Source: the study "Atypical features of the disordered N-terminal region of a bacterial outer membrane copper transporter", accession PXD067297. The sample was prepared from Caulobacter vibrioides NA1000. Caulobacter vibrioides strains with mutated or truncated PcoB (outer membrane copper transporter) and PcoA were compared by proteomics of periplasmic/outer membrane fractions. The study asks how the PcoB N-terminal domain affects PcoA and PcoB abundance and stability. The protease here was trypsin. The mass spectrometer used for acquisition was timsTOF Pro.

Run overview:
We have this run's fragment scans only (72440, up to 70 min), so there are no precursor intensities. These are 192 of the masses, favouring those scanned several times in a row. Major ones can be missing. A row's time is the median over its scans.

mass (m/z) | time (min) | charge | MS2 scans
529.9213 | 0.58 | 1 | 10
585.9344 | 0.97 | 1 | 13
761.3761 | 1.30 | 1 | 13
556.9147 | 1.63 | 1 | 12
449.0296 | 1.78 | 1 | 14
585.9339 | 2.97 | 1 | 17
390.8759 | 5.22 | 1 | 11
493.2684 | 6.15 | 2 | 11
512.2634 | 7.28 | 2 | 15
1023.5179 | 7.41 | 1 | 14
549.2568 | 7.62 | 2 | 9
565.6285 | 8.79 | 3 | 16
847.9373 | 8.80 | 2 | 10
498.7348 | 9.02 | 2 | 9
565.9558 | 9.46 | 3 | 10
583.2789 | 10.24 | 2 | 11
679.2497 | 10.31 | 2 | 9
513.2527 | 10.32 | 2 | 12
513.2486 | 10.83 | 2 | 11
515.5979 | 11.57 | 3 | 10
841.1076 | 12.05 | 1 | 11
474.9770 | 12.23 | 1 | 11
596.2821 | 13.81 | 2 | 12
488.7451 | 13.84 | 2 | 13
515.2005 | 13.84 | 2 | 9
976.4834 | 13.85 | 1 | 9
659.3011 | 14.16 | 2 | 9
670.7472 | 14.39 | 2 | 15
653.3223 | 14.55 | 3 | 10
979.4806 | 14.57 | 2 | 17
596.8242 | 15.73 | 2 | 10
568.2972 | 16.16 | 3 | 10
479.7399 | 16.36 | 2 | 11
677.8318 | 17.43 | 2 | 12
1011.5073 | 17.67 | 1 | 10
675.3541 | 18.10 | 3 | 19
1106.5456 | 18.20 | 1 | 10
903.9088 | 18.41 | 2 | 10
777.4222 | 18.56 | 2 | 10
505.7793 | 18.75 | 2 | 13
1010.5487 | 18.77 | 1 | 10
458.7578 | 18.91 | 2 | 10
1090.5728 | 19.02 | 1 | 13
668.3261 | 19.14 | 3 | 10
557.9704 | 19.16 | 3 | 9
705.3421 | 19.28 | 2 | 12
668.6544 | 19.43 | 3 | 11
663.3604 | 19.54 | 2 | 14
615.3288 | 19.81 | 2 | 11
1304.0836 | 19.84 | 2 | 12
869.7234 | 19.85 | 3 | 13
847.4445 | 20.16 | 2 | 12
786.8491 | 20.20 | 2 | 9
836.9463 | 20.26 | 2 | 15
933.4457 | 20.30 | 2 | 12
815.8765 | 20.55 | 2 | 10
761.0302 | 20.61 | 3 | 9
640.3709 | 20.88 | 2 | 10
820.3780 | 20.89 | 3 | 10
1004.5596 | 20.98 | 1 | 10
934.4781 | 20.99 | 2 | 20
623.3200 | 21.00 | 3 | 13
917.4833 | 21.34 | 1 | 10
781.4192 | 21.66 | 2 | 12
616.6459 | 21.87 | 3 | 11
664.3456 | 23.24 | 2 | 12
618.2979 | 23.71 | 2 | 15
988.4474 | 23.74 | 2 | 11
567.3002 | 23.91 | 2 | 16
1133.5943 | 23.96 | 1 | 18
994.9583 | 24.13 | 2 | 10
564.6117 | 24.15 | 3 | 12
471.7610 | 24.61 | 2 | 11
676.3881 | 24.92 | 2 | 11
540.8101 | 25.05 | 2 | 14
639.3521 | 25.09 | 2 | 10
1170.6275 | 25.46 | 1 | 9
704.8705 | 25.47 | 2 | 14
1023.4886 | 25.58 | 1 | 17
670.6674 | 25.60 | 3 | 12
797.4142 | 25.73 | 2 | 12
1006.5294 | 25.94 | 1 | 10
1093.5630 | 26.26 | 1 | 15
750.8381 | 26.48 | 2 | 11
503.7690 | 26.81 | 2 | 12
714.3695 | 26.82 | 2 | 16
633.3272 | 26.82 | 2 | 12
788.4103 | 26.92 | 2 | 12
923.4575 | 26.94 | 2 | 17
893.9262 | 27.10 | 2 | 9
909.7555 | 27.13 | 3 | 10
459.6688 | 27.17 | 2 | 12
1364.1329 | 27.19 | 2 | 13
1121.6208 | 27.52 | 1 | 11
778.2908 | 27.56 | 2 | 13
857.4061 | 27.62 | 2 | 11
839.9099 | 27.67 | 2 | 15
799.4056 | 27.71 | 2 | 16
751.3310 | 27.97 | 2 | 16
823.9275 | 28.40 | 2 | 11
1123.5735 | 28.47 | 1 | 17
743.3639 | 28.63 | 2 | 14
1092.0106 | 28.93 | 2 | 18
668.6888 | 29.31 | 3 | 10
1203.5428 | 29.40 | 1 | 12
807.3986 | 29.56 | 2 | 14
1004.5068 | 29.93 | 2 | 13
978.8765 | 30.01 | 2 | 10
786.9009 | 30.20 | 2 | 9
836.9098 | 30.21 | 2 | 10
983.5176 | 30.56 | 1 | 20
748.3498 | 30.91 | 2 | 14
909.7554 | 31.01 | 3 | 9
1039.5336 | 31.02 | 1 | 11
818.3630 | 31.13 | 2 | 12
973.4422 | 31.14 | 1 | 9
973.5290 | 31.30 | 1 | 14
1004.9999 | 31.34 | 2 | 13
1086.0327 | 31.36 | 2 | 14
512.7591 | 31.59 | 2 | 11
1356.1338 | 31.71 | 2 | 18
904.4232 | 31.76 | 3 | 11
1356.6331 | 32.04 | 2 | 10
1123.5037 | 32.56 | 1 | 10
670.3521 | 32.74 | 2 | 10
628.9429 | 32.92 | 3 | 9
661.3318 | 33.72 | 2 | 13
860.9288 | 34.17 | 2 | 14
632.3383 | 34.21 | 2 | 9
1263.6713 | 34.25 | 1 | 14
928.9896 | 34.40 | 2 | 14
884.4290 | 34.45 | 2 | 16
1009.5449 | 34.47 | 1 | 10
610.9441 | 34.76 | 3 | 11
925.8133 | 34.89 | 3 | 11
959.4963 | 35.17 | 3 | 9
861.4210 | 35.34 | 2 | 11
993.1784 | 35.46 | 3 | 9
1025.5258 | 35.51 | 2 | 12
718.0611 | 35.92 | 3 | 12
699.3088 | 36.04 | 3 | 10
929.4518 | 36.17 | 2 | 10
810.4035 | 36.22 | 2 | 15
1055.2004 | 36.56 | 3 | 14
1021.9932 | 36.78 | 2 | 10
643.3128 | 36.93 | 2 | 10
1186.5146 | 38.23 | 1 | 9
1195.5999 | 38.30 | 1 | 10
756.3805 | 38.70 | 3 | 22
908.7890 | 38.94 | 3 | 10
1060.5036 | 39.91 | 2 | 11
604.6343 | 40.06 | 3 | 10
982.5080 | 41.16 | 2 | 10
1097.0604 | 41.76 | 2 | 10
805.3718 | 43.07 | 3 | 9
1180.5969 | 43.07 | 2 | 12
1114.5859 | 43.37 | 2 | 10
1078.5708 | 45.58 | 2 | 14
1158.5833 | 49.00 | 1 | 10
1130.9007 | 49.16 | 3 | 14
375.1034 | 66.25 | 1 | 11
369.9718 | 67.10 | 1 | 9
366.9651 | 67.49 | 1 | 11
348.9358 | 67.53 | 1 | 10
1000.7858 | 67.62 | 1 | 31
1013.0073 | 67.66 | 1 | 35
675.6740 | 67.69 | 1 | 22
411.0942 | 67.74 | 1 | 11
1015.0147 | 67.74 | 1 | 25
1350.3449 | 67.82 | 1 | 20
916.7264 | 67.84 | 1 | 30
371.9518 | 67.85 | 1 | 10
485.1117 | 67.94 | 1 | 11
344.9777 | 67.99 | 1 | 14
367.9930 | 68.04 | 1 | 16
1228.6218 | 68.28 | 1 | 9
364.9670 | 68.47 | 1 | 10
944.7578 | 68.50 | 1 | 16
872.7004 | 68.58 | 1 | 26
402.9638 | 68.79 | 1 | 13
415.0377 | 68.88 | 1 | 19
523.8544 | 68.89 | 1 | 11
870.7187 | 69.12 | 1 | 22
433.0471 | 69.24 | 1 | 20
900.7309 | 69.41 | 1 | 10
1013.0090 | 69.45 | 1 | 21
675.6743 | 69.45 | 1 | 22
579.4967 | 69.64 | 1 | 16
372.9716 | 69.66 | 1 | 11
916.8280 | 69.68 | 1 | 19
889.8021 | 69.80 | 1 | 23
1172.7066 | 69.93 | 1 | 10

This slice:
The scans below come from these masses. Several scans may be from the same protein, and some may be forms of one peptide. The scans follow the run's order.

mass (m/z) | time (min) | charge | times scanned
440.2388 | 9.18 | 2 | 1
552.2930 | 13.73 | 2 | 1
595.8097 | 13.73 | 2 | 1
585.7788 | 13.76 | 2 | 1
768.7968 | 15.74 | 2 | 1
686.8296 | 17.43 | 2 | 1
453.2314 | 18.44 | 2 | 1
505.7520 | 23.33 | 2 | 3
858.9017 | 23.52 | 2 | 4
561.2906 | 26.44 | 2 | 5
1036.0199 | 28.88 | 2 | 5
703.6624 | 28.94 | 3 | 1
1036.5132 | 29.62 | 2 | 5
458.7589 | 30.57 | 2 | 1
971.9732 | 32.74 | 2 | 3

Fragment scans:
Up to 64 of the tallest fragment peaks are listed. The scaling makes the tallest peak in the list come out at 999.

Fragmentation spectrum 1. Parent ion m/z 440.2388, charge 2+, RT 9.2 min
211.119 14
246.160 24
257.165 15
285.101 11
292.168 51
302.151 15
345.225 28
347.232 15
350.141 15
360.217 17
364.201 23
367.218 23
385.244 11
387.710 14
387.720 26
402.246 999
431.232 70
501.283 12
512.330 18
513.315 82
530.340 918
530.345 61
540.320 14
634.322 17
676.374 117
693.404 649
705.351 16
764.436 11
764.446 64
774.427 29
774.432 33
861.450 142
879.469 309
Matches:
- DAYKGVAR	secure, 99%
From: Beta-barrel porin type 2 (CCNA_00162, A0A0H3C3X1)
Labelled peaks: y2 246.160 | y3 345.225 | y4 402.246 | y5 530.340 | y6 693.404 | y7 764.446 | b3 350.141 | b6 634.322 | b7 705.351 | y5-NH3 513.315 | y5-NH3²⁺ 257.165 | y6-NH3 676.374 | p-H2O²⁺ 431.232 | p 879.469 | int YK 292.168

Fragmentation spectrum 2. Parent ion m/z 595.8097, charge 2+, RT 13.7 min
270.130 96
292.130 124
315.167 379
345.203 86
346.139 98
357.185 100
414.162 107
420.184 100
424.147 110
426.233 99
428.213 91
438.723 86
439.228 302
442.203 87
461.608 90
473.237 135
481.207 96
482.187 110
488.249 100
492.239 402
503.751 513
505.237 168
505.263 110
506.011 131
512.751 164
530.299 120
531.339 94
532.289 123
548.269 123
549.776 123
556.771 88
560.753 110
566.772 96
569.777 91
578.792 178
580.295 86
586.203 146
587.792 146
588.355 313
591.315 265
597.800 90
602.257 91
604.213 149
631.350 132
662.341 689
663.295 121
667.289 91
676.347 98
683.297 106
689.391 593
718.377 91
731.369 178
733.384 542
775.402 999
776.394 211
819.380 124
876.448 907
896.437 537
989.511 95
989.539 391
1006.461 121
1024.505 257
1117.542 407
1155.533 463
Matches:
- SNLTGSVQTQR	secure, 99%
From: Beta-barrel porin type 2 (CCNA_00162, A0A0H3C3X1)
Labelled peaks: y4 532.289 | y5 631.350 | y6 718.377 | y7 775.402 | y8 876.448 | y8²⁺ 438.723 | y9 989.539 | b3 315.167 | b5 473.237

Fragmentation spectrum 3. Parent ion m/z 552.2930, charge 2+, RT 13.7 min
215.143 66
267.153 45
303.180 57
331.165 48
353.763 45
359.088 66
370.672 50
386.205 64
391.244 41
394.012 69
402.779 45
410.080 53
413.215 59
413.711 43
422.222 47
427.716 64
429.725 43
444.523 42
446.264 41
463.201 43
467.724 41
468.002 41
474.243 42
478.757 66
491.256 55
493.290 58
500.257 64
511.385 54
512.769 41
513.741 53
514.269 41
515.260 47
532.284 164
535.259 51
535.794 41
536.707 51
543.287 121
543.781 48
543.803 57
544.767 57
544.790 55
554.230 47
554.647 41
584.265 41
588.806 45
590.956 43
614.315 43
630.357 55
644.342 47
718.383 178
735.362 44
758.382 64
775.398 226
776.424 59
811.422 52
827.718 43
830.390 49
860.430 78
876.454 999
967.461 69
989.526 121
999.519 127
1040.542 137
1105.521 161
Against scan 2, this peptide measures about 87.03 Da lighter. The peaks in common include scan 2's y4, y6, y7, y8 and y9. Shifted by that mass: that scan's b5 to 386.205 (b4 here).
Matches:
- NLTGSVQTQR	secure, 99%
From: Beta-barrel porin type 2 (CCNA_00162, A0A0H3C3X1)
Labelled peaks: y2 303.180 | y4 532.284 | y6 718.383 | y7 775.398 | y8 876.454 | y9 989.526 | b4 386.205 | y4-H2O 514.269 | y4-NH3 515.260 | y5-NH3 614.315 | y7-NH3 758.382 | y8-H2O²⁺ 429.725 | p-H2O²⁺ 543.287 | p-NH3²⁺ 543.781

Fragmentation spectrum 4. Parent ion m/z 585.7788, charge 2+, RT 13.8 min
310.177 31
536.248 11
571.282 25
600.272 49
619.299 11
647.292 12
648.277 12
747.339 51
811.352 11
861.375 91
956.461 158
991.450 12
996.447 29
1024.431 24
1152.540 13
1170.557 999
Matches:
- VDNRDFNYK	secure, 99%
From: Beta-barrel porin type 2 (CCNA_00162, A0A0H3C3X1)
Labelled peaks: y2 310.177 | y4 571.282 | y7 956.461 | y8²⁺ 536.248 | b5 600.272 | b6 747.339 | b7 861.375 | b8 1024.431 | a8 996.447 | p 1170.557

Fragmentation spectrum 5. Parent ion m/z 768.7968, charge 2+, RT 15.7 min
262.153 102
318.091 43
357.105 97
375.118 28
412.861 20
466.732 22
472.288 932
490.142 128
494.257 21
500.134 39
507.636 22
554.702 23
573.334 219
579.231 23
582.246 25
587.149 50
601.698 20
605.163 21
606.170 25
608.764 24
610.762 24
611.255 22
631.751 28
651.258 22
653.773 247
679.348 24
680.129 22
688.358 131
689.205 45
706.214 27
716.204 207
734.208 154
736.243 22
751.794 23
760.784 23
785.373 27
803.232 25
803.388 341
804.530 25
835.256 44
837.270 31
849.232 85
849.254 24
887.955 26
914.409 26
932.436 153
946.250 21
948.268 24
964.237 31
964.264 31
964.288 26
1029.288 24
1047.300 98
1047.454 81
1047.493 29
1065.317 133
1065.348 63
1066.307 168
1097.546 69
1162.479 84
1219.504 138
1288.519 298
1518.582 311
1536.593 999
Matches:
- DDSGDDEDDTPISR	secure, 99%
From: Ribonuclease E (rne, A0A0H3CAR6)
Labelled peaks: y2 262.153 | y4 472.288 | y5 573.334 | y6 688.358 | y7 803.388 | y8 932.436 | y9 1047.454 | y10 1162.479 | y11 1219.504 | y12²⁺ 653.773 | b3 318.091 | b4 375.118 | b5 490.142 | b6 605.163 | b7 734.208 | b8 849.232 | b9 964.264 | b10 1065.317 | y7-H2O 785.373 | y8-H2O 914.409 | y12-H2O 1288.519 | b4-H2O 357.105 | b6-H2O 587.149 | b7-H2O 716.204 | b9-H2O 946.250 | b10-H2O 1047.300 | a7 706.214 | p 1536.593

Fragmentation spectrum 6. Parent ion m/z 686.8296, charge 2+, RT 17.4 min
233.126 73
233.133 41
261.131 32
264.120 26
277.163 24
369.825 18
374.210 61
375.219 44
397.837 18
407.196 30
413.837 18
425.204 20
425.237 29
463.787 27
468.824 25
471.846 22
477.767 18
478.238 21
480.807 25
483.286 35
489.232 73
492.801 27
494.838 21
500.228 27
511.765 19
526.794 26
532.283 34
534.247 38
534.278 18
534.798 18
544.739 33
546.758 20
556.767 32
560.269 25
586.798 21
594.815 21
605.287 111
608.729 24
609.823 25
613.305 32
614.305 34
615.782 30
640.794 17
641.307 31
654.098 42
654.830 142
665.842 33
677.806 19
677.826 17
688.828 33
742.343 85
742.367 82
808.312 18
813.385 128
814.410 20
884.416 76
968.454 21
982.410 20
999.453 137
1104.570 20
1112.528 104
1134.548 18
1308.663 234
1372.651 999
Matches:
- M[Oxidation]LIDAAHAEETR	secure, 99%
From: Ribonuclease E (rne, A0A0H3CAR6)
Labelled peaks: y4 534.247 | y5 605.287 | y6 742.343 | y7 813.385 | y7²⁺ 407.196 | y8 884.416 | y9 999.453 | y9²⁺ 500.228 | y10 1112.528 | y10²⁺ 556.767 | y11²⁺ 613.305 | b2 261.131 | b3 374.210 | b4 489.232 | b5 560.269 | b9 968.454 | y9-NH3 982.410 | b4-CH4SO 425.237 | a2 233.133 | p-CH4SO²⁺ 654.830 | p-H2O²⁺ 677.826 | p 1372.651

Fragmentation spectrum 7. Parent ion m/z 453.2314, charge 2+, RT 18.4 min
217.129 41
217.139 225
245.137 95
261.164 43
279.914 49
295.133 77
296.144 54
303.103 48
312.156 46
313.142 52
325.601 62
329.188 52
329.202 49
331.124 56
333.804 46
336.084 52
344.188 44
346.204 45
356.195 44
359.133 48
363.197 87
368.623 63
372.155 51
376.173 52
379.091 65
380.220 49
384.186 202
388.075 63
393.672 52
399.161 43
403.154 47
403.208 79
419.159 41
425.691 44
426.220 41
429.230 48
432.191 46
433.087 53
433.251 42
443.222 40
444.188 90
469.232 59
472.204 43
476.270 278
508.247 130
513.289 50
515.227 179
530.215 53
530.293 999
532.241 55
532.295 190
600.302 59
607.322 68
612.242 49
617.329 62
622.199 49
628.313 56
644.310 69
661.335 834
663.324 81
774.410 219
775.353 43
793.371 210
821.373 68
Matches:
- MLMPSQAK	probable, 90%
From: Ribonuclease E (rne, A0A0H3CAR6)
Labelled peaks: y3 346.204 | y5 530.293 | y6 661.335 | y7 774.410 | b2 245.137 | b3 376.173 | y3-NH3 329.188 | y6-NH3 644.310 | a2 217.139 | int PSQA 384.186 | int MPSQ 444.188

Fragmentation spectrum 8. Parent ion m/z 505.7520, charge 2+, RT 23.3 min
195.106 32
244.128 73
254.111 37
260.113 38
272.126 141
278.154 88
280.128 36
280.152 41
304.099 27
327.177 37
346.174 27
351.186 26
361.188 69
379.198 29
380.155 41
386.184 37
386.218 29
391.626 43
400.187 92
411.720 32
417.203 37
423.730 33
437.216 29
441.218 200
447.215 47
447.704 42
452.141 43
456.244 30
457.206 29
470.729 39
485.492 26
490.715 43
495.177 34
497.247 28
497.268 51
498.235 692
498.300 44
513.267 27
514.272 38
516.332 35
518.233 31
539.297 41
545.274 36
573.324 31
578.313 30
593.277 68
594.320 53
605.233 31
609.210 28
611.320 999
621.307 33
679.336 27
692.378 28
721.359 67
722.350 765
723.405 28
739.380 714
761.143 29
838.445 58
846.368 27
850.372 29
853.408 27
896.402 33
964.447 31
Matches:
- GDVQIGYMK	secure, 99%
From: Beta-barrel porin type 2 (CCNA_00162, A0A0H3C3X1)
Labelled peaks: y2 278.154 | y3 441.218 | y4 498.235 | y5 611.320 | y6 739.380 | y7 838.445 | b3 272.126 | b4 400.187 | b5 513.267 | y6-NH3 722.350 | b3-H2O 254.111 | b8-H2O 846.368 | a3 244.128 | p-NH3²⁺ 497.247 | int DVQI 456.244

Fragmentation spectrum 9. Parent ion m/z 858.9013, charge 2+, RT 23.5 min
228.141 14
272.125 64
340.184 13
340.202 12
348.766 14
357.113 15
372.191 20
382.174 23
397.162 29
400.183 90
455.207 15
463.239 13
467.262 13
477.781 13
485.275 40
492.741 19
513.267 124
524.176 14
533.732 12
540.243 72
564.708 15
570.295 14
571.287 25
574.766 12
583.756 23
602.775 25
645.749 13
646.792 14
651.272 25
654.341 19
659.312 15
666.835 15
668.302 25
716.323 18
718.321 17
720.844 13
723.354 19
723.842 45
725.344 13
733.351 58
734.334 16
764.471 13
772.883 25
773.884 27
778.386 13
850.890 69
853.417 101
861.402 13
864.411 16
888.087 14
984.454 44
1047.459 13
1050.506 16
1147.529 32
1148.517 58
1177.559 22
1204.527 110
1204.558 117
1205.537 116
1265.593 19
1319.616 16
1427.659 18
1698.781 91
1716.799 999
Compared with scan 8, this peptide measures about 706.30 Da heavier. Recurring here: scan 8's b3, b4 and b5. Moved by the same mass: that scan's y2 to 984.454 (y7 here), y3 to 1147.529 (y8 here), y4 to 1204.527 (y9 here).
Matches:
- GDVQIGYMK[Carbamidomethyl]QSYDR	favoured, 75%
From: Beta-barrel porin type 2 (CCNA_00162, A0A0H3C3X1), if the peptide is right
Labelled peaks: y4 540.243 | y5 668.302 | y6 853.417 | y7 984.454 | y7²⁺ 492.741 | y8 1147.529 | y9 1204.527 | y9²⁺ 602.775 | y10²⁺ 659.312 | y11²⁺ 723.354 | y12²⁺ 772.883 | b3 272.125 | b4 400.183 | b5 513.267 | b6 570.295 | b7 733.351 | b10 1177.559 | b12 1427.659 | y5-NH3 651.272 | b4-H2O 382.174 | b7-NH3 716.323 | a5 485.275 | p 1716.799 | y9 isotope 1205.537

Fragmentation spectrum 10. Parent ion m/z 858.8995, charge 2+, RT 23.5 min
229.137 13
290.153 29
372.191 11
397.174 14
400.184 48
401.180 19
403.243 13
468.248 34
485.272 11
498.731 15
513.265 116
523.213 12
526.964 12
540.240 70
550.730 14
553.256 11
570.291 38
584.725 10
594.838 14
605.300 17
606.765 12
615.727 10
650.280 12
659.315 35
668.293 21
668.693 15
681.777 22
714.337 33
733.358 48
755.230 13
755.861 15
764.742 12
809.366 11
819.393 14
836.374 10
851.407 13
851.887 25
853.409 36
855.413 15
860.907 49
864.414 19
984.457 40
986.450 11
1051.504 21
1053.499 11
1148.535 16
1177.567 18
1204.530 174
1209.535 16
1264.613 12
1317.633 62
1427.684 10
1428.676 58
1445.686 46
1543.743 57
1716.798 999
Against scan 8, the neutral mass is about 706.29 Da heavier. Shared peaks include scan 8's b4 and b5. Moved by the same mass: scan 8's y2 to 984.457 (y7 here), y4 to 1204.530 (y9 here), y5 to 1317.633 (y10 here), y6 to 1445.686 (y11 here).
Matches:
- GDVQIGYMK[Carbamidomethyl]QSYDR	favoured, 75%
From: Beta-barrel porin type 2 (CCNA_00162, A0A0H3C3X1), if the peptide is right
Labelled peaks: y4 540.240 | y5 668.293 | y6 853.409 | y7 984.457 | y9 1204.530 | y10 1317.633 | y10²⁺ 659.315 | y11 1445.686 | b4 400.184 | b5 513.265 | b6 570.291 | b7 733.358 | b10 1177.567 | b11 1264.613 | b12 1427.684 | b12²⁺ 714.337 | y4-NH3 523.213 | y5-H2O 650.280 | y6-NH3 836.374 | y11-NH3 1428.676 | b6-NH3 553.256 | a5 485.272 | p 1716.798

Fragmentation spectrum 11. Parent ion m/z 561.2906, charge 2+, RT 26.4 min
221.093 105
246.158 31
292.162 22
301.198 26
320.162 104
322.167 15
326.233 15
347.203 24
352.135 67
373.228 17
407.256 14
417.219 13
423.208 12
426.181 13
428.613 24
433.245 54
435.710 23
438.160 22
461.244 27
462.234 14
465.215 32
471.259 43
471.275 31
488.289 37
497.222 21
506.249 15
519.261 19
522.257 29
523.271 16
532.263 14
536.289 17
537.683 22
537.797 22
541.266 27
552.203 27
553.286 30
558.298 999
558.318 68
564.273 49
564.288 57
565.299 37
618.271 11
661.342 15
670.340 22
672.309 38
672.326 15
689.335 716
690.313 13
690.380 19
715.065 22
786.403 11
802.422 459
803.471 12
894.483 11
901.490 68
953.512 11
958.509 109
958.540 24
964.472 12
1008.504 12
Matches:
- YGVLMPNTAR	secure, 99%
From: Ribonuclease E (rne, A0A0H3CAR6)
Labelled peaks: y2 246.158 | y3 347.203 | y4 461.244 | y5 558.298 | y6 689.335 | y7 802.422 | y8 901.490 | y9 958.509 | b2 221.093 | b3 320.162 | b4 433.245 | b5 564.288 | b6 661.342 | y5-NH3 541.266 | y6-NH3 672.309 | a3 292.162 | a5 536.289

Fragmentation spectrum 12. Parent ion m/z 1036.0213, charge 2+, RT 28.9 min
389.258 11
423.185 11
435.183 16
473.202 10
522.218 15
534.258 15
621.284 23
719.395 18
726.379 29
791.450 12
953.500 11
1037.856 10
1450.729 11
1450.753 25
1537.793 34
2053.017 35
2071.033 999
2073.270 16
Matches:
- AEYAVSPDTAIYATATGNKK	probable, 90%
From: Beta-barrel porin type 2 (CCNA_00162, A0A0H3C3X1)
Labelled peaks: y3 389.258 | y7 719.395 | y9 953.500 | y14 1450.753 | y15 1537.793 | b4 435.183 | b5 534.258 | b6 621.284 | p 2071.033

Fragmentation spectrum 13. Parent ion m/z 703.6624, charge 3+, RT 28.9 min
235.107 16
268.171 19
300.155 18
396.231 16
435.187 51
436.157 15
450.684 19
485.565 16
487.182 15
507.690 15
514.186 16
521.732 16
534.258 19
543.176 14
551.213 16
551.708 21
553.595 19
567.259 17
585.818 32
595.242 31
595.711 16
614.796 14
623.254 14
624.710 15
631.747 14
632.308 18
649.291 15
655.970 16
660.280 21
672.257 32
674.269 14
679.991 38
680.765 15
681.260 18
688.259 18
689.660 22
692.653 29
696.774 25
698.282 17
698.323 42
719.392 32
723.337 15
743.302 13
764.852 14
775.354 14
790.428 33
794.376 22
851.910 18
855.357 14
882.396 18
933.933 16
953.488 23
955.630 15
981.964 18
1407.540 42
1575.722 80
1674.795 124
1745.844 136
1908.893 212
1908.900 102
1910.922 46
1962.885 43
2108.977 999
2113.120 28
Matches:
- AEYAVSPDTAIYATATGNKK plus a calcium ion in place of two protons (+37.947 Da), site not determined	uncertain, 40%
From: Beta-barrel porin type 2 (CCNA_00162, A0A0H3C3X1), if the peptide is right
Labelled peaks: y7 719.392 | y8 790.428 | y9 953.488 | y15 1575.722 | y16 1674.795 | y17 1745.844 | y18 1908.900 | b4 435.187 | b5 534.258 | b19 1962.885 | p 2108.977

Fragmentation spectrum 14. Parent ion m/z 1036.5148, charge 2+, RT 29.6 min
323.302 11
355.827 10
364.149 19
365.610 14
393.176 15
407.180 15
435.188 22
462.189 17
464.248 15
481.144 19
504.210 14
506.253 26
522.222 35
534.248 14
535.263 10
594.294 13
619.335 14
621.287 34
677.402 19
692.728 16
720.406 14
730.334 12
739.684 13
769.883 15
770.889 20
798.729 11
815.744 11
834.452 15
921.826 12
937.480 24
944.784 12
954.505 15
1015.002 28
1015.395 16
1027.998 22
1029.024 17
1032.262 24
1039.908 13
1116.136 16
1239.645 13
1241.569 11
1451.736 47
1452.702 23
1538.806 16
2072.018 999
Compared with scan 12, this peptide measures about 0.99 Da heavier. Shared peaks include scan 12's b4, b5 and b6. Shifted by that mass: scan 12's y9 to 954.505, y14 to 1451.736.
Matches:
- AEYAVSPDTAIYATATGN[Deamidated]KK	uncertain, 60%
From: Beta-barrel porin type 2 (CCNA_00162, A0A0H3C3X1), if the peptide is right
Labelled peaks: y6 619.335 | y9 954.505 | y12 1239.645 | y14 1451.736 | y15²⁺ 769.883 | b3 364.149 | b4 435.188 | b5 534.248 | b6 621.287 | y9-NH3 937.480 | p-NH3²⁺ 1027.998 | p 2072.018

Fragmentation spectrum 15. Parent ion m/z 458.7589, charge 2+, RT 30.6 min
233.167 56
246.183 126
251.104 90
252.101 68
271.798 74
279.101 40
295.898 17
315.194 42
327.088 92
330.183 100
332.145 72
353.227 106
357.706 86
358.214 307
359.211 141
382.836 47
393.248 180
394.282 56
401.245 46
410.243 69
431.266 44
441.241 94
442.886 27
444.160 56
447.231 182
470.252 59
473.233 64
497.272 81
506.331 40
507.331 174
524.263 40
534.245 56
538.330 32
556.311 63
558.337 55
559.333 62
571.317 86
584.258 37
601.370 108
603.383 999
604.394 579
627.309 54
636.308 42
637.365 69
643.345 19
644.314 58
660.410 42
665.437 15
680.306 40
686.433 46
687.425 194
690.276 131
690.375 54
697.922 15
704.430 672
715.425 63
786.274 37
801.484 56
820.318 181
Matches:
- DPTPLFVK	secure, 99%
From: Ribonuclease E (rne, A0A0H3CAR6)
Labelled peaks: y2 246.183 | y3 393.248 | y4 506.331 | y5 603.383 | y6 704.430 | y7 801.484 | y7²⁺ 401.245 | b5 524.263 | int PTPLF 556.311

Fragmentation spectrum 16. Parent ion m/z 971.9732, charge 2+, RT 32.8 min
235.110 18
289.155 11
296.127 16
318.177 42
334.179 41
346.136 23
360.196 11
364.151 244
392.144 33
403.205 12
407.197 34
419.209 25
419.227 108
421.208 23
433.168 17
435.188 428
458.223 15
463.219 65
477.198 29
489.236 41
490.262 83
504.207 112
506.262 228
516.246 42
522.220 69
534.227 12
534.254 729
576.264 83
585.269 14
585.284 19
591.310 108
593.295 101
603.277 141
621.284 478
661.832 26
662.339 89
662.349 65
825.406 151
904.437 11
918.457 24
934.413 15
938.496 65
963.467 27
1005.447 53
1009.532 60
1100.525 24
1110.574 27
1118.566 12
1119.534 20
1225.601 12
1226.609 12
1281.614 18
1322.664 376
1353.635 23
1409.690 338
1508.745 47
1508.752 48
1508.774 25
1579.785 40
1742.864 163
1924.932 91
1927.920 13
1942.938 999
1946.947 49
Compared with scan 12, the neutral mass is about 128.10 Da lighter. The peaks in common include scan 12's b4, b5 and b6. Shifted by that mass: that scan's y7 to 591.310 (y6 here), y9 to 825.406 (y8 here), y14 to 1322.664 (y13 here), y15 to 1409.690 (y14 here).
Matches:
- AEYAVSPDTAIYATATGNK	secure, 99%
From: Beta-barrel porin type 2 (CCNA_00162, A0A0H3C3X1)
Labelled peaks: y3 318.177 | y4 419.227 | y5 490.262 | y6 591.310 | y7 662.349 | y8 825.406 | y9 938.496 | y10 1009.532 | y11 1110.574 | y12 1225.601 | y13 1322.664 | y13²⁺ 661.832 | y14 1409.690 | y15 1508.752 | y16 1579.785 | y17 1742.864 | b3 364.151 | b4 435.188 | b5 534.254 | b6 621.284 | b9 934.413 | b10 1005.447 | b12 1281.614 | b3-H2O 346.136 | b5-H2O 516.246 | b6-H2O 603.277 | b11-H2O 1100.525 | a5 506.262 | a6 593.295 | p-NH3²⁺ 963.467 | p 1942.938 | int YA 235.110 | int YAVS 421.208 | int EYAV 463.219 | y12 isotope 1226.609

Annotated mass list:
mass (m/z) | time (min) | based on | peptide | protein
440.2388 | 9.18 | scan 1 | DAYKGVAR | Beta-barrel porin type 2 (A0A0H3C3X1)
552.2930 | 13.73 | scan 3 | NLTGSVQTQR | Beta-barrel porin type 2 (A0A0H3C3X1)
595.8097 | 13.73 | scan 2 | SNLTGSVQTQR | Beta-barrel porin type 2 (A0A0H3C3X1)
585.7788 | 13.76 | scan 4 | VDNRDFNYK | Beta-barrel porin type 2 (A0A0H3C3X1)
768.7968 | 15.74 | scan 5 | DDSGDDEDDTPISR | rne
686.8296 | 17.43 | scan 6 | M[Oxidation]LIDAAHAEETR | rne
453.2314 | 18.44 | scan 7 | MLMPSQAK | rne
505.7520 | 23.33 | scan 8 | GDVQIGYMK | Beta-barrel porin type 2 (A0A0H3C3X1)
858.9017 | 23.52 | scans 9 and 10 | GDVQIGYMK[Carbamidomethyl]QSYDR (uncertain) | Beta-barrel porin type 2 (A0A0H3C3X1), if the peptide is right
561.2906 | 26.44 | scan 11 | YGVLMPNTAR | rne
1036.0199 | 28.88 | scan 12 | AEYAVSPDTAIYATATGNKK | Beta-barrel porin type 2 (A0A0H3C3X1)
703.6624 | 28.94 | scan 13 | AEYAVSPDTAIYATATGNKK + a calcium ion in place of two protons (+37.947 Da) (site open) (only a guess) | Beta-barrel porin type 2 (A0A0H3C3X1), if the peptide is right
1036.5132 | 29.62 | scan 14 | AEYAVSPDTAIYATATGN[Deamidated]KK (uncertain) | Beta-barrel porin type 2 (A0A0H3C3X1), if the peptide is right
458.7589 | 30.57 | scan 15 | DPTPLFVK | rne
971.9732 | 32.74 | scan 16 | AEYAVSPDTAIYATATGNK | Beta-barrel porin type 2 (A0A0H3C3X1)

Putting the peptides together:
- Scans 1, 2, 3, 4, 8, 12 and 16: 7 peptides of Beta-barrel porin type 2 (CCNA_00162, A0A0H3C3X1). These scans cover residues 138-148, 190-198, 225-244, 276-284 and 361-368 of its 422 residues. Scans 9, 10, 13 and 14 may belong here too.
- Scans 5, 6, 7, 11 and 15: 5 peptides of Ribonuclease E (rne, A0A0H3CAR6). These scans cover residues 5-16, 92-105, 183-192, 304-311 and 318-325 of its 898 residues.